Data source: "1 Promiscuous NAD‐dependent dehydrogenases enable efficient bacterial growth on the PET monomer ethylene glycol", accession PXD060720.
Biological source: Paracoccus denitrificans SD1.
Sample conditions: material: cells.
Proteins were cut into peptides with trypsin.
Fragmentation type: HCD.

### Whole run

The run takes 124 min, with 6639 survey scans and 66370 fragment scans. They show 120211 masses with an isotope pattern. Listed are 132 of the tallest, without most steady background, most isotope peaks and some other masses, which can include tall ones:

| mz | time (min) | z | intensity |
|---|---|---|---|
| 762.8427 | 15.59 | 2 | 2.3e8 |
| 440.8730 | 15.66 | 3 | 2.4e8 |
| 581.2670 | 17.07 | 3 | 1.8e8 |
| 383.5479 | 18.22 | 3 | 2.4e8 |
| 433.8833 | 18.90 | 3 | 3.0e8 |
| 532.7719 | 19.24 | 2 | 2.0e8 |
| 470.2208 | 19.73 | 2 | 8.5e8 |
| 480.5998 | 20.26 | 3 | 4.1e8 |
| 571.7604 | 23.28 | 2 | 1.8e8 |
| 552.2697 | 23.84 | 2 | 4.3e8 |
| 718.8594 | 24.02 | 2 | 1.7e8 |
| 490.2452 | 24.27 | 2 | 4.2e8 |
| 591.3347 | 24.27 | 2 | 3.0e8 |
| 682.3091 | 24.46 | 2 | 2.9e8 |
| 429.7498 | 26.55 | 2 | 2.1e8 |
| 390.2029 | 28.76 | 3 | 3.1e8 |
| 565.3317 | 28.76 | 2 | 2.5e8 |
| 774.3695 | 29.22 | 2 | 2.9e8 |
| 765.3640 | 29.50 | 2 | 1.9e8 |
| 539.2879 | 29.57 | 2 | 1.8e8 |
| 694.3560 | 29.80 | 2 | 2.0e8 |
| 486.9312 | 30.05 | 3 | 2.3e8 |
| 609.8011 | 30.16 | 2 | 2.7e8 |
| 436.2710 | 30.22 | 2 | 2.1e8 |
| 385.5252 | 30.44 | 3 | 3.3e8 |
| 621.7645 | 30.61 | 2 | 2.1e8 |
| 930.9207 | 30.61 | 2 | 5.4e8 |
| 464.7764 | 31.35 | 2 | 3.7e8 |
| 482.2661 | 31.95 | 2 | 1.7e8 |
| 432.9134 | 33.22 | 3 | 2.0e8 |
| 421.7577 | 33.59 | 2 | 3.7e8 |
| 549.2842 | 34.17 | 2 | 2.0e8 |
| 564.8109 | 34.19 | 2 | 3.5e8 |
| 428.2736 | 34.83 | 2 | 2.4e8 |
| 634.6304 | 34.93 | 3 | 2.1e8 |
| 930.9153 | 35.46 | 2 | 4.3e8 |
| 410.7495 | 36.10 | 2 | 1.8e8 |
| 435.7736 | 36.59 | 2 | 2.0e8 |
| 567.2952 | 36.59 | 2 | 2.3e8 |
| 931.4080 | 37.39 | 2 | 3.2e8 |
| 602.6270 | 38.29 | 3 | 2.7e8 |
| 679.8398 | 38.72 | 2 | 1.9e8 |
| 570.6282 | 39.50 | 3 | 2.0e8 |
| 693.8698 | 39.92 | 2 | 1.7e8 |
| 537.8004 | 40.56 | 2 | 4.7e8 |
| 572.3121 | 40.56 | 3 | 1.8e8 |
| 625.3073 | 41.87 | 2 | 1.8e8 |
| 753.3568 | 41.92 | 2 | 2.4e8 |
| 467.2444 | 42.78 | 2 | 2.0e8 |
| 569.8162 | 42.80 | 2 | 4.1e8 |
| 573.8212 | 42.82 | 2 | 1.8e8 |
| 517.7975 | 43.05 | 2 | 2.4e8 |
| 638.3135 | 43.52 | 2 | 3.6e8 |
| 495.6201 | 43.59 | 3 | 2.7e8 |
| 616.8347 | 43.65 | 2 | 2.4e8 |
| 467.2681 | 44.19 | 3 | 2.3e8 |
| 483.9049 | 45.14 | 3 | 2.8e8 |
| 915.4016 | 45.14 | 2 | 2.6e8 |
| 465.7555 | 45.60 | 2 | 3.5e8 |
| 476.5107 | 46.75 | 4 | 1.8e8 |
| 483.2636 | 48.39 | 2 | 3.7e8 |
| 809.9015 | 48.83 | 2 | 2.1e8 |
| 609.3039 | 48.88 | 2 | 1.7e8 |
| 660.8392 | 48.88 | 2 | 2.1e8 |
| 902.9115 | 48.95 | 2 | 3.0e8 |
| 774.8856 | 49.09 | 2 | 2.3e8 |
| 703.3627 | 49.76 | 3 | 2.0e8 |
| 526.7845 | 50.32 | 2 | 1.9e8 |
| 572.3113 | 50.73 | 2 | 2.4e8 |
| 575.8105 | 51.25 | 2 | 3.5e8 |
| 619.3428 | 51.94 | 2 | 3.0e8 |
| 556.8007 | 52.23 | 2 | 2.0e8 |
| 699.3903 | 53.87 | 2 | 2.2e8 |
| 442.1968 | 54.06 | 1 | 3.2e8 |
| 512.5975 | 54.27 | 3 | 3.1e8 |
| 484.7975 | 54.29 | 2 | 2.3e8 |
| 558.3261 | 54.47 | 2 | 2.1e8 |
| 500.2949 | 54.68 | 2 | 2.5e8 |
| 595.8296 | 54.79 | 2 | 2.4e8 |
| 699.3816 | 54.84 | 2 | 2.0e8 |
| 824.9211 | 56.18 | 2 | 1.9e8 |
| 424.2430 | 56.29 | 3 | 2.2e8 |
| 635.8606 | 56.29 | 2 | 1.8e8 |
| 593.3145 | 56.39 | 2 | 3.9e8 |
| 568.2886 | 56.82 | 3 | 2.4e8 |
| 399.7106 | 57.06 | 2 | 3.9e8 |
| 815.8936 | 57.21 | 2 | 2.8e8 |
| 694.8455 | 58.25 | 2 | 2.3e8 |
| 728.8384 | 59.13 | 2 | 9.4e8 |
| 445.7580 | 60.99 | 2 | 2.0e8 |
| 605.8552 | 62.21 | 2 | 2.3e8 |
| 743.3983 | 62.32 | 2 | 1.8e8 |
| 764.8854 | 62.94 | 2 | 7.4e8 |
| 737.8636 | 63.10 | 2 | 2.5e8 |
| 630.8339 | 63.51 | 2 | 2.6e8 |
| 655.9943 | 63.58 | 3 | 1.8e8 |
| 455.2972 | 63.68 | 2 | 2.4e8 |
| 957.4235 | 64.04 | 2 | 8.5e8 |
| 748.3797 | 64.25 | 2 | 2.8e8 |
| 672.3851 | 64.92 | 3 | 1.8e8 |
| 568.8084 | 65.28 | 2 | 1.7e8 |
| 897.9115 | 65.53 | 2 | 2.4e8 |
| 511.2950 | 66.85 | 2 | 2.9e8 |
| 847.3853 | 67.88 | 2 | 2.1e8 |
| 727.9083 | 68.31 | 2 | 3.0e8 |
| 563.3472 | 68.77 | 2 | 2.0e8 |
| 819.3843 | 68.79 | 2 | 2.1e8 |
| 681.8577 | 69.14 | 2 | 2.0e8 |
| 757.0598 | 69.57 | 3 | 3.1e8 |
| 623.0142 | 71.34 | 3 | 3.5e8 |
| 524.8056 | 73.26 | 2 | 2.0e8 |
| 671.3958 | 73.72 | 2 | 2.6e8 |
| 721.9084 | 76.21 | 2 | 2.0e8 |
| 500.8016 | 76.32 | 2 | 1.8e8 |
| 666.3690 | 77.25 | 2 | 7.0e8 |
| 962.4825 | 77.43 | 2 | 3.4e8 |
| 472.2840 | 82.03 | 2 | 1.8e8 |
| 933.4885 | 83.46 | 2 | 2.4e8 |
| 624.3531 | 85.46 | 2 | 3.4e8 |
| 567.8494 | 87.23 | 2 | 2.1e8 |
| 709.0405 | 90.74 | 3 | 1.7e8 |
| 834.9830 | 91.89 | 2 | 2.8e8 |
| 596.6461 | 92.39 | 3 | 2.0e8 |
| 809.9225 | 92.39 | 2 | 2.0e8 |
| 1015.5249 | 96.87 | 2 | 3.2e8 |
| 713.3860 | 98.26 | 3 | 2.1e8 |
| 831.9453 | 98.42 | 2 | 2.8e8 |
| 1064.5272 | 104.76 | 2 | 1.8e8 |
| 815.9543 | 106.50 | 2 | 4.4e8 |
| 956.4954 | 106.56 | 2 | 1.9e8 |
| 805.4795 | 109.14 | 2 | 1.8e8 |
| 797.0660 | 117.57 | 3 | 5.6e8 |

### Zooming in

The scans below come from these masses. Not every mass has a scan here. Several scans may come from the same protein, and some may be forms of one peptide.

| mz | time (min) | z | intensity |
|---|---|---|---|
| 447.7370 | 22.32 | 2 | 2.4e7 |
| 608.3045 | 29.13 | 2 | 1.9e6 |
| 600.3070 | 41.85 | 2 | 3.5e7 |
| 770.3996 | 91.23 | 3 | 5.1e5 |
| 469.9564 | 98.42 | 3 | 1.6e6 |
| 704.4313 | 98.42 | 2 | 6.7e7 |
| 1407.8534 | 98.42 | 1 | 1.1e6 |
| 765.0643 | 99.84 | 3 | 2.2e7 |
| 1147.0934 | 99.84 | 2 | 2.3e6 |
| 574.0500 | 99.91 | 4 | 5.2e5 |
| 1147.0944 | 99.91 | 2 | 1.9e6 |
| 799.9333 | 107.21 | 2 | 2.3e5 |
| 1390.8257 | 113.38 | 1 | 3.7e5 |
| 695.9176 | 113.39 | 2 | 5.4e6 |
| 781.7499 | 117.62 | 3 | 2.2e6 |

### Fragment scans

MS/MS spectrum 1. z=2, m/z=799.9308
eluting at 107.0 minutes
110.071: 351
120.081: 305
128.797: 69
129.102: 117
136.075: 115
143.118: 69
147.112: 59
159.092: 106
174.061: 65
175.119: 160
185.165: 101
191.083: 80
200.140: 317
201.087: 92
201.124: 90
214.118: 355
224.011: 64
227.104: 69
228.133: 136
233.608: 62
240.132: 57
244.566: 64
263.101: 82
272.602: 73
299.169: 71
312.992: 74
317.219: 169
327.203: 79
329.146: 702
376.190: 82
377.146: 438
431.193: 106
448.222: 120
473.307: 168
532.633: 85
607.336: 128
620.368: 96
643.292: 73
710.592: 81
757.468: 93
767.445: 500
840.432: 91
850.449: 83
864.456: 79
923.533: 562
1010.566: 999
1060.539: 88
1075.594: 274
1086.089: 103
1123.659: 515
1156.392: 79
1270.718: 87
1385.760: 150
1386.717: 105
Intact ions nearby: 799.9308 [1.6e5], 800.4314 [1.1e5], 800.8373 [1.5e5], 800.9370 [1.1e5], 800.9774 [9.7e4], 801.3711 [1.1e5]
Proposed sequence: VNDFLSGVFFGVGIK, probability 0.99
Peak assignments:
120.081: F immonium
129.102: y1-18
147.112: y1
201.124: int(LS)
214.118: b2
263.101: int(DF)
317.219: y3
327.203: int(GVGI)
329.146: b3
377.146: int(NDF)
473.307: y5
767.445: y7
923.533: y9
1010.566: y10
1123.659: y11
1270.718: y12

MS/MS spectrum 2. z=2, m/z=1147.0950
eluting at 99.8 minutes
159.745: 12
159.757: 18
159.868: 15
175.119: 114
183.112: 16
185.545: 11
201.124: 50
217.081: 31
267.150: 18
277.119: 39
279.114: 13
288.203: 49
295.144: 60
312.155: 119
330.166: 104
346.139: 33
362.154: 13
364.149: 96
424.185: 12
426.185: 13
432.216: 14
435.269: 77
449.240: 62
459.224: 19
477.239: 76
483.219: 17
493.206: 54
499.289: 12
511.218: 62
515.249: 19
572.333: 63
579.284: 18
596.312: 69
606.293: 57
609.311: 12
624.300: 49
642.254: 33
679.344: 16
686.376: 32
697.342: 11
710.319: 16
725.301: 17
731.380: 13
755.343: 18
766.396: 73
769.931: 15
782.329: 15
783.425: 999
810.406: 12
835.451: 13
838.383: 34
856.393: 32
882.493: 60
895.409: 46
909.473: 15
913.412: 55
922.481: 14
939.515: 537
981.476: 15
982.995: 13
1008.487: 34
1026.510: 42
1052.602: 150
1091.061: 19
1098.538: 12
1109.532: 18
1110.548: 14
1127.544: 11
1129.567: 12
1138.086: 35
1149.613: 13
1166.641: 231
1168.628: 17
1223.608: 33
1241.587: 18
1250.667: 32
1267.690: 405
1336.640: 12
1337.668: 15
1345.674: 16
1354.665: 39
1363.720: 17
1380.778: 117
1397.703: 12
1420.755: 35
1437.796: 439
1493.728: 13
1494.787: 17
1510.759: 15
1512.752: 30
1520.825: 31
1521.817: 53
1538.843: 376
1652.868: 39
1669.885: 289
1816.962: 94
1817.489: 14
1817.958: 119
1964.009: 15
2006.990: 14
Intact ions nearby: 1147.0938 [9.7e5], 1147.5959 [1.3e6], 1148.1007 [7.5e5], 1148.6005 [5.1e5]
Proposed sequence: LSEFFMTGLTNIGVPNHFIR, probability 0.99
Peak assignments:
175.119: y1
183.112: b2-18
201.124: b2
217.081: int(SE)
267.150: int(FF-28)
277.119: int(EF)
279.114: int(FM)
288.203: y2
295.144: int(FF)
312.155: b3-18
330.166: b3
346.139: int(SEF-18)
364.149: int(SEF)
424.185: int(EFF)
426.185: int(FFM)
435.269: y3
449.240: a4
459.224: b4-18
477.239: b4
511.218: int(SEFF)
572.333: y4
596.312: a5
606.293: b5-18
609.311: int(PNHFI)
624.300: b5
686.376: y5
755.343: b6
766.396: y6-17
769.931: y14^2
783.425: y6
835.451: y15^2
838.383: b7-18
856.393: b7
882.493: y7
895.409: b8-18
913.412: b8
922.481: y8-17
939.515: y8
1008.487: b9-18
1052.602: y9
1109.532: b10-18
1127.544: b10
1138.086: prec-18^2
1149.613: y10-17
1166.641: y10
1241.587: b11
1250.667: y11-17
1267.690: y11
1354.665: b12
1380.778: y12
1420.755: y13-17
1437.796: y13
1493.728: b14-17
1510.759: b14
1520.825: y14-18
1521.817: y14-17
1538.843: y14
1652.868: y15-17
1669.885: y15
1816.962: y16
1817.958: y16+i
1964.009: y17

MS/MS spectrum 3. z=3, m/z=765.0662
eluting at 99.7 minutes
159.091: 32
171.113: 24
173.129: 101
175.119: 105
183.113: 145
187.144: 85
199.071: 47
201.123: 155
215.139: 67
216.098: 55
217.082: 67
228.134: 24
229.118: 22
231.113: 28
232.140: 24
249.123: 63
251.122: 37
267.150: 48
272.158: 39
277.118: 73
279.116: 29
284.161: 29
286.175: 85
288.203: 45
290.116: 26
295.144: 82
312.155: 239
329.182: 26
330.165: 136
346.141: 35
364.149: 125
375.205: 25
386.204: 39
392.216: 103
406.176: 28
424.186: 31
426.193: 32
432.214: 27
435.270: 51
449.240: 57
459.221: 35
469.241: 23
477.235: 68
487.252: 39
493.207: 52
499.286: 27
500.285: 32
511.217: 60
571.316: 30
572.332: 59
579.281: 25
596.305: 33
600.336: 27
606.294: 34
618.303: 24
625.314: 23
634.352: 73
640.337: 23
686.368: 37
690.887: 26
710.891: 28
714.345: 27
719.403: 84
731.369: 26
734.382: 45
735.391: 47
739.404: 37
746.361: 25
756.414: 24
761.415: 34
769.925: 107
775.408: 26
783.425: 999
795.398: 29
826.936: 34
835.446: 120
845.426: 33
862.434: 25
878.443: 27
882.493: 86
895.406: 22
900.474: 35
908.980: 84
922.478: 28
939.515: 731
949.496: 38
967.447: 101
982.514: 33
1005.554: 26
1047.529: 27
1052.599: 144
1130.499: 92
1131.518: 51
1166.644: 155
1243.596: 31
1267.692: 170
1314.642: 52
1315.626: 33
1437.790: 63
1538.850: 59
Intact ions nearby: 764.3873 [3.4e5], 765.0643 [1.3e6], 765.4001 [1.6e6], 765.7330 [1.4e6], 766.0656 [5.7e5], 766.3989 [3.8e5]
The same neutral mass as scan 2, in a different charge state and at about the same time. The peaks in common include that scan's y8, y9, y10, y11, y13, y14, y14^2 and y15^2.
Proposed sequence: LSEFFMTGLTNIGVPNHFIR, probability 0.99
Peak assignments:
171.113: int(GL)
173.129: a2
175.119: y1
183.113: b2-18
187.144: int(LT-28)
199.071: int(SE-18)
201.123: b2
215.139: int(LT)
216.098: int(TN)
217.082: int(SE)
228.134: int(NI)
249.123: int(EF-28)
251.122: int(FM-28)
267.150: int(FF-28)
272.158: int(TGL)
277.118: int(EF)
279.116: int(FM)
288.203: y2
290.116: int(MTG)
295.144: int(FF)
312.155: b3-18
329.182: int(LTN)
330.165: b3
346.141: int(SEF-18)
364.149: int(SEF)
386.204: int(GLTN)
392.216: y6^2
406.176: int(EFF-18)
424.186: int(EFF)
435.270: y3
449.240: a4
459.221: b4-18
477.235: b4
511.217: int(SEFF)
572.332: y4
606.294: b5-18
634.352: y11^2
686.368: y5
690.887: y12^2
710.891: y13-17^2
719.403: y13^2
761.415: y14-17^2
769.925: y14^2
783.425: y6
826.936: y15-17^2
835.446: y15^2
882.493: y7
895.406: b8-18
900.474: y16-17^2
908.980: y16^2
939.515: y8
982.514: y17^2
1052.599: y9
1166.644: y10
1267.692: y11
1437.790: y13
1538.850: y14

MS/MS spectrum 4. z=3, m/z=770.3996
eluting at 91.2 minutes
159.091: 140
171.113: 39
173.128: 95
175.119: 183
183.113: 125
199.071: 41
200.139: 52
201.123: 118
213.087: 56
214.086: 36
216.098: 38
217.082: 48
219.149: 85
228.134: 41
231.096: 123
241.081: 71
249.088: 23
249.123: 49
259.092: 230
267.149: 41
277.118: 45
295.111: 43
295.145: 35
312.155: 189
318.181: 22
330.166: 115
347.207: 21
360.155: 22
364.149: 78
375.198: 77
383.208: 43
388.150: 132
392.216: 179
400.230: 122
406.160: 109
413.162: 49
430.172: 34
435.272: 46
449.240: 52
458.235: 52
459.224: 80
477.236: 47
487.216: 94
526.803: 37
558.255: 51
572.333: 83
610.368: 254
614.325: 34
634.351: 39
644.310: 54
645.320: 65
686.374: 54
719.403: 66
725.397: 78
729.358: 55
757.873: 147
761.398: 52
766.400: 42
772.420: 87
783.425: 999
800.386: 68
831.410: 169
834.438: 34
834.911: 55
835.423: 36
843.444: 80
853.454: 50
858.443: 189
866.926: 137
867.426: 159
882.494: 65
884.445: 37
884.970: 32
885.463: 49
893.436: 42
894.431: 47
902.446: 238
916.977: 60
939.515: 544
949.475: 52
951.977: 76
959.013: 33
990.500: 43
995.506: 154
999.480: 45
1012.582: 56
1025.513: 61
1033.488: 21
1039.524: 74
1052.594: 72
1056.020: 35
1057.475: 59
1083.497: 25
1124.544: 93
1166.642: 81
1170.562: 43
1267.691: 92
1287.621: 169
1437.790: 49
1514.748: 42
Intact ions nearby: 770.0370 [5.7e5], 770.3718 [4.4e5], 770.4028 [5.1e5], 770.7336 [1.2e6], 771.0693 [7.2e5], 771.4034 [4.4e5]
Compared with scan 3, the neutral mass is about 16.00 Da heavier. The peaks in common include scan 3's y7, y8, y9, y10, y11, y11^2, y13 and y13^2. Moved by the same mass, divided by the ion's charge: scan 3's y15^2 to 843.444, y16^2 to 916.977.
Proposed sequence: LSEFFM[Oxidation]TGLTNIGVPNHFIR, probability 0.99
Peak assignments:
171.113: int(GL)
173.128: a2
175.119: y1
183.113: b2-18
199.071: int(SE-18)
200.139: int(NI-28)
201.123: b2
216.098: int(TN)
217.082: int(SE)
228.134: int(NI)
249.088: int(M[Oxidation]T)
249.123: int(EF-28)
267.149: int(FF-28)
277.118: int(EF)
295.111: int(FM[Oxidation])
295.145: int(FF)
312.155: b3-18
330.166: b3
364.149: int(SEF)
392.216: y6^2
435.272: y3
449.240: a4
459.224: b4-18
477.236: b4
526.803: y9^2
572.333: y4
634.351: y11^2
686.374: y5
719.403: y13^2
766.400: y6-17
783.425: y6
834.438: y15-18^2
843.444: y15^2
882.494: y7
916.977: y16^2
939.515: y8
1052.594: y9
1166.642: y10
1267.691: y11
1437.790: y13
Probable second peptide in the scan: EEFVAAFGGIYEHSPWIAER (3+), giving b2 259.092, y3 375.198, b3 406.160, y7 858.443, y8 995.506, y9 1124.544

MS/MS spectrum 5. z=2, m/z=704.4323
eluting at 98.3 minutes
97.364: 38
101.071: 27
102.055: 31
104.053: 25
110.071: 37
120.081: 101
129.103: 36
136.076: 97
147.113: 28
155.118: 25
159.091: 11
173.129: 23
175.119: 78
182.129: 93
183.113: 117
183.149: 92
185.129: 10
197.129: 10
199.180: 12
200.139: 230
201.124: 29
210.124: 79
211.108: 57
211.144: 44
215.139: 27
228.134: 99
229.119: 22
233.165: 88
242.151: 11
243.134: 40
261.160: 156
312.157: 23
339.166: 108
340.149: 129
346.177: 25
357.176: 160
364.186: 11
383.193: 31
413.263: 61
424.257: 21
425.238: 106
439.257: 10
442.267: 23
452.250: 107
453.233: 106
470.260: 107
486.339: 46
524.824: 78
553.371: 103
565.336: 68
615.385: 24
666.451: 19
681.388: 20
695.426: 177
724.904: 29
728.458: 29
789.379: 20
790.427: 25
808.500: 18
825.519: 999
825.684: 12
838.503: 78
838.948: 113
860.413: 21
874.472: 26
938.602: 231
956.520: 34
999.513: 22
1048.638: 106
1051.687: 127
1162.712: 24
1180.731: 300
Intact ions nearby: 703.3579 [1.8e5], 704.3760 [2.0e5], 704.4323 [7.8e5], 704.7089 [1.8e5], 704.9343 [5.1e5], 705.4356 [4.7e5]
Proposed sequence: QVEIIPLEVIVR, probability 0.99
Peak assignments:
101.071: a1
102.055: E immonium
175.119: y1
183.149: int(IP-28)
200.139: a2
201.124: int(VE-28)
210.124: b2-18
211.108: b2-17
211.144: int(IP)
215.139: int(EI-28)
228.134: b2
229.119: int(VE)
243.134: int(EI)
339.166: b3-18
340.149: b3-17
357.176: b3
413.263: y7^2
439.257: int(PLEV)
442.267: a4
452.250: b4-18
453.233: b4-17
470.260: b4
486.339: y4
565.336: b5-18
615.385: y5
695.426: prec-18^2
808.500: y7-17
825.519: y7
938.602: y8
1051.687: y9
1162.712: y10-18
1180.731: y10
Probable second peptide in the scan: IFVPIGDIPPLVK (2+), giving y1 147.113, b2 261.160, y5 553.371, y6 666.451, y8 838.503, y10 1048.638

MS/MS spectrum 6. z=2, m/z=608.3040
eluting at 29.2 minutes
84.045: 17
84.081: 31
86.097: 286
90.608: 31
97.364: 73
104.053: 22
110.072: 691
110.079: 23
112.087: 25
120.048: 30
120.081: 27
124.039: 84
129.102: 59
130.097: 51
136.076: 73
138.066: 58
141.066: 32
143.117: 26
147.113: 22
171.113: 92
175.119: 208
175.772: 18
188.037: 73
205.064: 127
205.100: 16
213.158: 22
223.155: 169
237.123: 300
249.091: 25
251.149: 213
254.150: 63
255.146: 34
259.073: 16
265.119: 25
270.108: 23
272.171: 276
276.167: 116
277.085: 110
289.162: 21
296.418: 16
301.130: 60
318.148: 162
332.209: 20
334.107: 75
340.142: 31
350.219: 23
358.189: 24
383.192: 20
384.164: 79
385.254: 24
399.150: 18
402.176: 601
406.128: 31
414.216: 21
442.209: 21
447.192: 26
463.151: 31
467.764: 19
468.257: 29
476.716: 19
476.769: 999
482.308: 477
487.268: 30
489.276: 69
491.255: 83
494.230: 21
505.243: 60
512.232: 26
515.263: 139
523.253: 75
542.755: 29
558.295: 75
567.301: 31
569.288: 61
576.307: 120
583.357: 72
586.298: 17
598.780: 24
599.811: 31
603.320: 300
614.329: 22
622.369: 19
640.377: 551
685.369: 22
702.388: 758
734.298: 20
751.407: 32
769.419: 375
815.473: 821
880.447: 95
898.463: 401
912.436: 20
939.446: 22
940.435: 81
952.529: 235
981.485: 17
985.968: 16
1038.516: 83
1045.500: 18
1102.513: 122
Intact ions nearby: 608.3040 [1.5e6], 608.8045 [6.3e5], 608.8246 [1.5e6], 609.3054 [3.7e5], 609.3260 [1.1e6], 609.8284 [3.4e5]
Proposed sequence: LGM[Oxidation]EEGTPLPR, probability 0.99
Peak assignments:
84.045: E-18 immonium
86.097: L/I immonium
104.053: M immonium
112.087: R-17 immonium
143.117: a2
171.113: b2
175.119: y1
254.150: b3-64
255.146: y2-17
272.171: y2
318.148: b3
334.107: int(GM[Oxidation]E)
383.192: b4-64
385.254: y3
406.128: int(M[Oxidation]EE)
447.192: b4
463.151: int(GM[Oxidation]EE)
482.308: y4
491.255: y9-64^2
512.232: b5-64
523.253: y9^2
542.755: y10-18^2
576.307: prec-64^2
583.357: y5
622.369: y6-18
640.377: y6
734.298: b7
751.407: y7-18
769.419: y7
880.447: y8-18
898.463: y8
1038.516: y10-64
1045.500: y9
1102.513: y10

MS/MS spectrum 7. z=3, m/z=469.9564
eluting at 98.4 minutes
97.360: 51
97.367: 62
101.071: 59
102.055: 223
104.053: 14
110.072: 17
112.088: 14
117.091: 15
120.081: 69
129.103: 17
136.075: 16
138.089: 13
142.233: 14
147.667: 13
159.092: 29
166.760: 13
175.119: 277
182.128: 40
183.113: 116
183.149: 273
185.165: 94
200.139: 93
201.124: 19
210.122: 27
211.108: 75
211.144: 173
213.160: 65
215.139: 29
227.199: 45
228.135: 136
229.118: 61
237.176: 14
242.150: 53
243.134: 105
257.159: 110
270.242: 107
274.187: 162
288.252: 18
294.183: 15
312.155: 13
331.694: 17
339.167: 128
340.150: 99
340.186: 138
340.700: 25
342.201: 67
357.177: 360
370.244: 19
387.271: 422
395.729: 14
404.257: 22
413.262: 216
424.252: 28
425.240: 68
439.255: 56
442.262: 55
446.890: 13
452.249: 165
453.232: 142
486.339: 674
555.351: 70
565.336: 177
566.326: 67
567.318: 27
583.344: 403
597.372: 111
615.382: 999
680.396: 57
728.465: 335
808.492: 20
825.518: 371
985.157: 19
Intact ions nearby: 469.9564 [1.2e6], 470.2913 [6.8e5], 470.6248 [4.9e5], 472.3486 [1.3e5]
Same neutral mass as scan 5, at another charge and at about the same time. Recurring here: scan 5's b2, b3, y1, y4, y5, y7 and y7^2.
Proposed sequence: QVEIIPLEVIVR, probability 0.99
Peak assignments:
101.071: a1
102.055: E immonium
112.088: R-17 immonium
175.119: y1
183.149: int(IP-28)
185.165: int(VI-28)
200.139: a2
201.124: int(VE-28)
210.122: b2-18
211.108: b2-17
211.144: int(IP)
213.160: int(VI)
215.139: int(EI-28)
228.135: b2
229.118: int(VE)
243.134: int(EI)
257.159: y2-17
274.187: y2
339.167: b3-18
340.150: b3-17
340.186: int(PLE)
342.201: int(VEI)
357.177: b3
370.244: y3-17
387.271: y3
404.257: y7-18^2
413.262: y7^2
439.255: int(PLEV)
452.249: b4-18
453.232: b4-17
486.339: y4
555.351: a5
565.336: b5-18
583.344: b5
597.372: y5-18
615.382: y5
680.396: b6
728.465: y6
808.492: y7-17
825.518: y7

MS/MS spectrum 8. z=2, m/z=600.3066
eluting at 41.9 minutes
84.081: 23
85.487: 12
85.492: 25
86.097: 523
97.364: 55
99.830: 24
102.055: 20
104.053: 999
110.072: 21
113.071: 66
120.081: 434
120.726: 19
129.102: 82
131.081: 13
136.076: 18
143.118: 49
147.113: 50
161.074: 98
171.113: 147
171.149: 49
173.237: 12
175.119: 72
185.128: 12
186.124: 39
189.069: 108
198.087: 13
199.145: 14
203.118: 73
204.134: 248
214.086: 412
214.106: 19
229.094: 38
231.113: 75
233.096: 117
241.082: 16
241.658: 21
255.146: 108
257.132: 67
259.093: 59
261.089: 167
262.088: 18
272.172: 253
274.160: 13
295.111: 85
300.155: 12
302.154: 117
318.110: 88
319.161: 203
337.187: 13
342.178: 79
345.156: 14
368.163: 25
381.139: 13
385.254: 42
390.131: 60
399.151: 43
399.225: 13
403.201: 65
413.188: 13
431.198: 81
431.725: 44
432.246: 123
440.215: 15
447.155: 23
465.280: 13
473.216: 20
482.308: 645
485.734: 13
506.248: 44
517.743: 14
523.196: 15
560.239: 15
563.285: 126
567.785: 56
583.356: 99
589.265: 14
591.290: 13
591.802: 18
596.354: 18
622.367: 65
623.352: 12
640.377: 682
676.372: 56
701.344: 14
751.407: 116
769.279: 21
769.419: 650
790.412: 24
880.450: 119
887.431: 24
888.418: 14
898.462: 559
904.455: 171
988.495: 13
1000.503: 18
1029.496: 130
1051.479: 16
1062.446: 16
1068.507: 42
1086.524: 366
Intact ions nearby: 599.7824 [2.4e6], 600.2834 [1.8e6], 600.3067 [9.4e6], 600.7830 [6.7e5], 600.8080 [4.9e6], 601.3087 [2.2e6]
Relative to scan 6, this peptide measures about 15.99 Da lighter. Shared peaks include scan 6's y1, y2, y3, y4, y5, y6, y7 and y8. Shifted by that mass: that scan's b3 to 302.154, b4 to 431.198, y9 to 1029.496, y10 to 1086.524.
Proposed sequence: LGMEEGTPLPR, probability 0.99
Peak assignments:
86.097: L/I immonium
102.055: E immonium
104.053: M immonium
143.118: a2
161.074: int(GM-28)
171.113: b2
175.119: y1
189.069: int(GM)
233.096: int(ME-28)
241.082: int(EE-18)
255.146: y2-17
259.093: int(EE)
261.089: int(ME)
272.172: y2
274.160: a3
302.154: b3
318.110: int(GME)
385.254: y3
390.131: int(MEE)
403.201: a4
413.188: b4-18
431.198: b4
447.155: int(GMEE)
465.280: y4-17
482.308: y4
506.248: y9-18^2
560.239: b5
583.356: y5
622.367: y6-18
623.352: y6-17
640.377: y6
751.407: y7-18
769.419: y7
880.450: y8-18
898.462: y8
1029.496: y9
1068.507: y10-18
1086.524: y10

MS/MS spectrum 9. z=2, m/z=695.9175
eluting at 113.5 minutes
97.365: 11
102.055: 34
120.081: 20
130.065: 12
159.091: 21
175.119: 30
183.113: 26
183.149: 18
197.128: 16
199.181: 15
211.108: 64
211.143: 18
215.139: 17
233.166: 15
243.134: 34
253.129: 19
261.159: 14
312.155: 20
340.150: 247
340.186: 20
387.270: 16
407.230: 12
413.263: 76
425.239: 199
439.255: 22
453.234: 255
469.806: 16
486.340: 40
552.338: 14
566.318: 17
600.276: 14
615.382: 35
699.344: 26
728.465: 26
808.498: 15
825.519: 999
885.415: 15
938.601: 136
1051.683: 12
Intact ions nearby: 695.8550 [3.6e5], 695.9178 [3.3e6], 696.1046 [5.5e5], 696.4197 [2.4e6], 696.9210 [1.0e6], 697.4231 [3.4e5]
Relative to scan 7, the neutral mass is about 17.03 Da lighter. Shared peaks include scan 7's y1, y3, y4, y5, y6, y7 and y7^2. Moved by the same mass: scan 7's b2 to 211.108, b3 to 340.150, b5 to 566.318.
Proposed sequence: [Gln->pyro-Glu]-QVEIIPLEVIVR, probability 0.99
Peak assignments:
102.055: E immonium
175.119: y1
183.113: a2
183.149: int(IP-28)
211.108: b2
211.143: int(IP)
215.139: int(EI-28)
243.134: int(EI)
312.155: a3
340.150: b3
340.186: int(PLE)
387.270: y3
413.263: y7^2
425.239: a4
439.255: int(PLEV)
453.234: b4
469.806: y8^2
486.340: y4
552.338: int(PLEVI)
566.318: b5
615.382: y5
728.465: y6
808.498: y7-17
825.519: y7
938.601: y8
1051.683: y9

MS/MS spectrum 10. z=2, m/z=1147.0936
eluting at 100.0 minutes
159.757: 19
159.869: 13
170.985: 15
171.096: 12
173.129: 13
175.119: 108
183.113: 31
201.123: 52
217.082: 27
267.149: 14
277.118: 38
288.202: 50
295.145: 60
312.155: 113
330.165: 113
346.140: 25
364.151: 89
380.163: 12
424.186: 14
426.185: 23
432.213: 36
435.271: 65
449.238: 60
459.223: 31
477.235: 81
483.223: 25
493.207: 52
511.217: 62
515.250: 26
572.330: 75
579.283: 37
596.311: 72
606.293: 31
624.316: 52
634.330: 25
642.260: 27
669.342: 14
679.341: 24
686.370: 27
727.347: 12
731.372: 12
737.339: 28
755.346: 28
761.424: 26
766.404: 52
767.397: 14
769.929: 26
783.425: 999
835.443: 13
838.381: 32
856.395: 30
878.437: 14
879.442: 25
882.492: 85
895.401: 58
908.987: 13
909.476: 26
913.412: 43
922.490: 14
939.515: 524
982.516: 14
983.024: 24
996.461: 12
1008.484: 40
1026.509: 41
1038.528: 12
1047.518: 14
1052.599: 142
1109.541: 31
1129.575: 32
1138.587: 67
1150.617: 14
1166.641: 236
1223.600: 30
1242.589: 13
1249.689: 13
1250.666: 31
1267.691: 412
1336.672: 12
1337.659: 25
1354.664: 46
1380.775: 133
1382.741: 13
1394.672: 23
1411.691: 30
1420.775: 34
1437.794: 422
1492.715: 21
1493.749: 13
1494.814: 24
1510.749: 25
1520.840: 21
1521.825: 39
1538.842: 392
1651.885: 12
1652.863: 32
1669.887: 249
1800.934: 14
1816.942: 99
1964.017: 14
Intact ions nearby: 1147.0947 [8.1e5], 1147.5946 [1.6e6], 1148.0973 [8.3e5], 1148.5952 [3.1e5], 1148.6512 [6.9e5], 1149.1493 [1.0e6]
The same precursor as scan 2 and at about the same time. Shared peaks include that scan's y12, y13, y14, y14^2, y15, y15^2, y16 and y17.
Proposed sequence: LSEFFMTGLTNIGVPNHFIR, probability 0.99
Peak assignments:
173.129: a2
175.119: y1
183.113: b2-18
201.123: b2
217.082: int(SE)
267.149: int(FF-28)
277.118: int(EF)
288.202: y2
295.145: int(FF)
312.155: b3-18
330.165: b3
346.140: int(SEF-18)
364.151: int(SEF)
380.163: int(FMT)
424.186: int(EFF)
426.185: int(FFM)
435.271: y3
449.238: a4
459.223: b4-18
477.235: b4
511.217: int(SEFF)
572.330: y4
606.293: b5-18
669.342: y5-17
686.370: y5
727.347: a6
737.339: b6-18
755.346: b6
766.404: y6-17
769.929: y14^2
783.425: y6
835.443: y15^2
838.381: b7-18
856.395: b7
882.492: y7
895.401: b8-18
908.987: y16^2
913.412: b8
922.490: y8-17
939.515: y8
982.516: y17^2
983.024: y17^2+i
1008.484: b9-18
1038.528: y18-17^2
1052.599: y9
1109.541: b10-18
1138.587: prec-17^2
1166.641: y10
1249.689: y11-18
1250.666: y11-17
1267.691: y11
1354.664: b12
1380.775: y12
1394.672: b13-17
1411.691: b13
1420.775: y13-17
1437.794: y13
1510.749: b14
1520.840: y14-18
1521.825: y14-17
1538.842: y14
1651.885: y15-18
1652.863: y15-17
1669.887: y15
1816.942: y16
1964.017: y17

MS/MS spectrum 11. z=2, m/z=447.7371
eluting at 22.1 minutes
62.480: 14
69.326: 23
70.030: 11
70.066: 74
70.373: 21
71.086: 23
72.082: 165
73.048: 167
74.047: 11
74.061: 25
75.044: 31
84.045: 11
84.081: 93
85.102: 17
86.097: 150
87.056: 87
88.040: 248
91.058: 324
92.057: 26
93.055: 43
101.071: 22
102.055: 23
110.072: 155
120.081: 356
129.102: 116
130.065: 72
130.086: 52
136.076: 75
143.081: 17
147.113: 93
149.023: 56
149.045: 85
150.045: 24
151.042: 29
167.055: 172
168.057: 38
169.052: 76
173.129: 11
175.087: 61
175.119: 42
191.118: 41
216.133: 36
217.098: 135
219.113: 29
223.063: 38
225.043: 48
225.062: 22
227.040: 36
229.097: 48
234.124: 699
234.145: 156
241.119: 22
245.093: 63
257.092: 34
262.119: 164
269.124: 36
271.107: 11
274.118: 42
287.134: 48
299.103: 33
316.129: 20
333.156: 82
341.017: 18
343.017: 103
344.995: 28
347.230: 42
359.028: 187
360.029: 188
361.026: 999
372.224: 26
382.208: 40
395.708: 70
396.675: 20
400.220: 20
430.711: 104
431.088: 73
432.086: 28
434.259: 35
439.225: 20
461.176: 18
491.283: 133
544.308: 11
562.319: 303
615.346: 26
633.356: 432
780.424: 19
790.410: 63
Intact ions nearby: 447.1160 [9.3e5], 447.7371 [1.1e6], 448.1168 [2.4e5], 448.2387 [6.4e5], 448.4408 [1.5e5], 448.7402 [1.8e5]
Proposed sequence: NFAAGSISK, probability 0.80; NFAAGSLSK, probability 0.20
Mass alone cannot separate the I and L versions.
Peak assignments, taking the likeliest candidate:
84.081: K-17 immonium
86.097: L/I immonium
87.056: a1
120.081: F immonium
129.102: y1-18
130.086: y1-17
147.113: y1
216.133: y2-18
234.124: a2
234.145: y2
245.093: b2-17
262.119: b2
287.134: int(AAGS)
316.129: b3-17
333.156: b3
347.230: y3
434.259: y4
439.225: prec-17^2
491.283: y5
544.308: y6-18
562.319: y6
615.346: y7-18
633.356: y7
780.424: y8

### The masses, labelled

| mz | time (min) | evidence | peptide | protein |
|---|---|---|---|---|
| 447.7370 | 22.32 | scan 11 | NFAAGSISK (I or L uncertain) | purC |
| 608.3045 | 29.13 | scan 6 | LGM[Oxidation]EEGTPLPR | purC |
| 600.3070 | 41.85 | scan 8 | LGMEEGTPLPR | purC |
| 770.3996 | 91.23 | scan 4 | LSEFFM[Oxidation]TGLTNIGVPNHFIR | purC |
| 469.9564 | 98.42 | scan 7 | QVEIIPLEVIVR | purC |
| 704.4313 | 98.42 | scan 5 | QVEIIPLEVIVR | purC |
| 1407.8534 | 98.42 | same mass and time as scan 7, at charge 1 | QVEIIPLEVIVR | purC |
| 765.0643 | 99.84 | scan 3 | LSEFFMTGLTNIGVPNHFIR | purC |
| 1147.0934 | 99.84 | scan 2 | LSEFFMTGLTNIGVPNHFIR | purC |
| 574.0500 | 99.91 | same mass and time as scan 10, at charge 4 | LSEFFMTGLTNIGVPNHFIR | purC |
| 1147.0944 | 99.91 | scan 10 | LSEFFMTGLTNIGVPNHFIR | purC |
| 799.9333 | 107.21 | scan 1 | VNDFLSGVFFGVGIK | purC |
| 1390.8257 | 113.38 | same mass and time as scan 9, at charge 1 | [Gln->pyro-Glu]-QVEIIPLEVIVR | purC |
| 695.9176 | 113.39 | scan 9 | [Gln->pyro-Glu]-QVEIIPLEVIVR | purC |
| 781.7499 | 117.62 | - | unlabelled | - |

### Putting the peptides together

- Scans 1, 2, 3, 4, 5, 6, 7, 8, 9, 10 and 11: 5 peptides of Phosphoribosylaminoimidazole-succinocarboxamide synthase (purC, A1B601). These scans cover residues 54-73, 84-104, 106-116 and 159-173 of its 254 residues.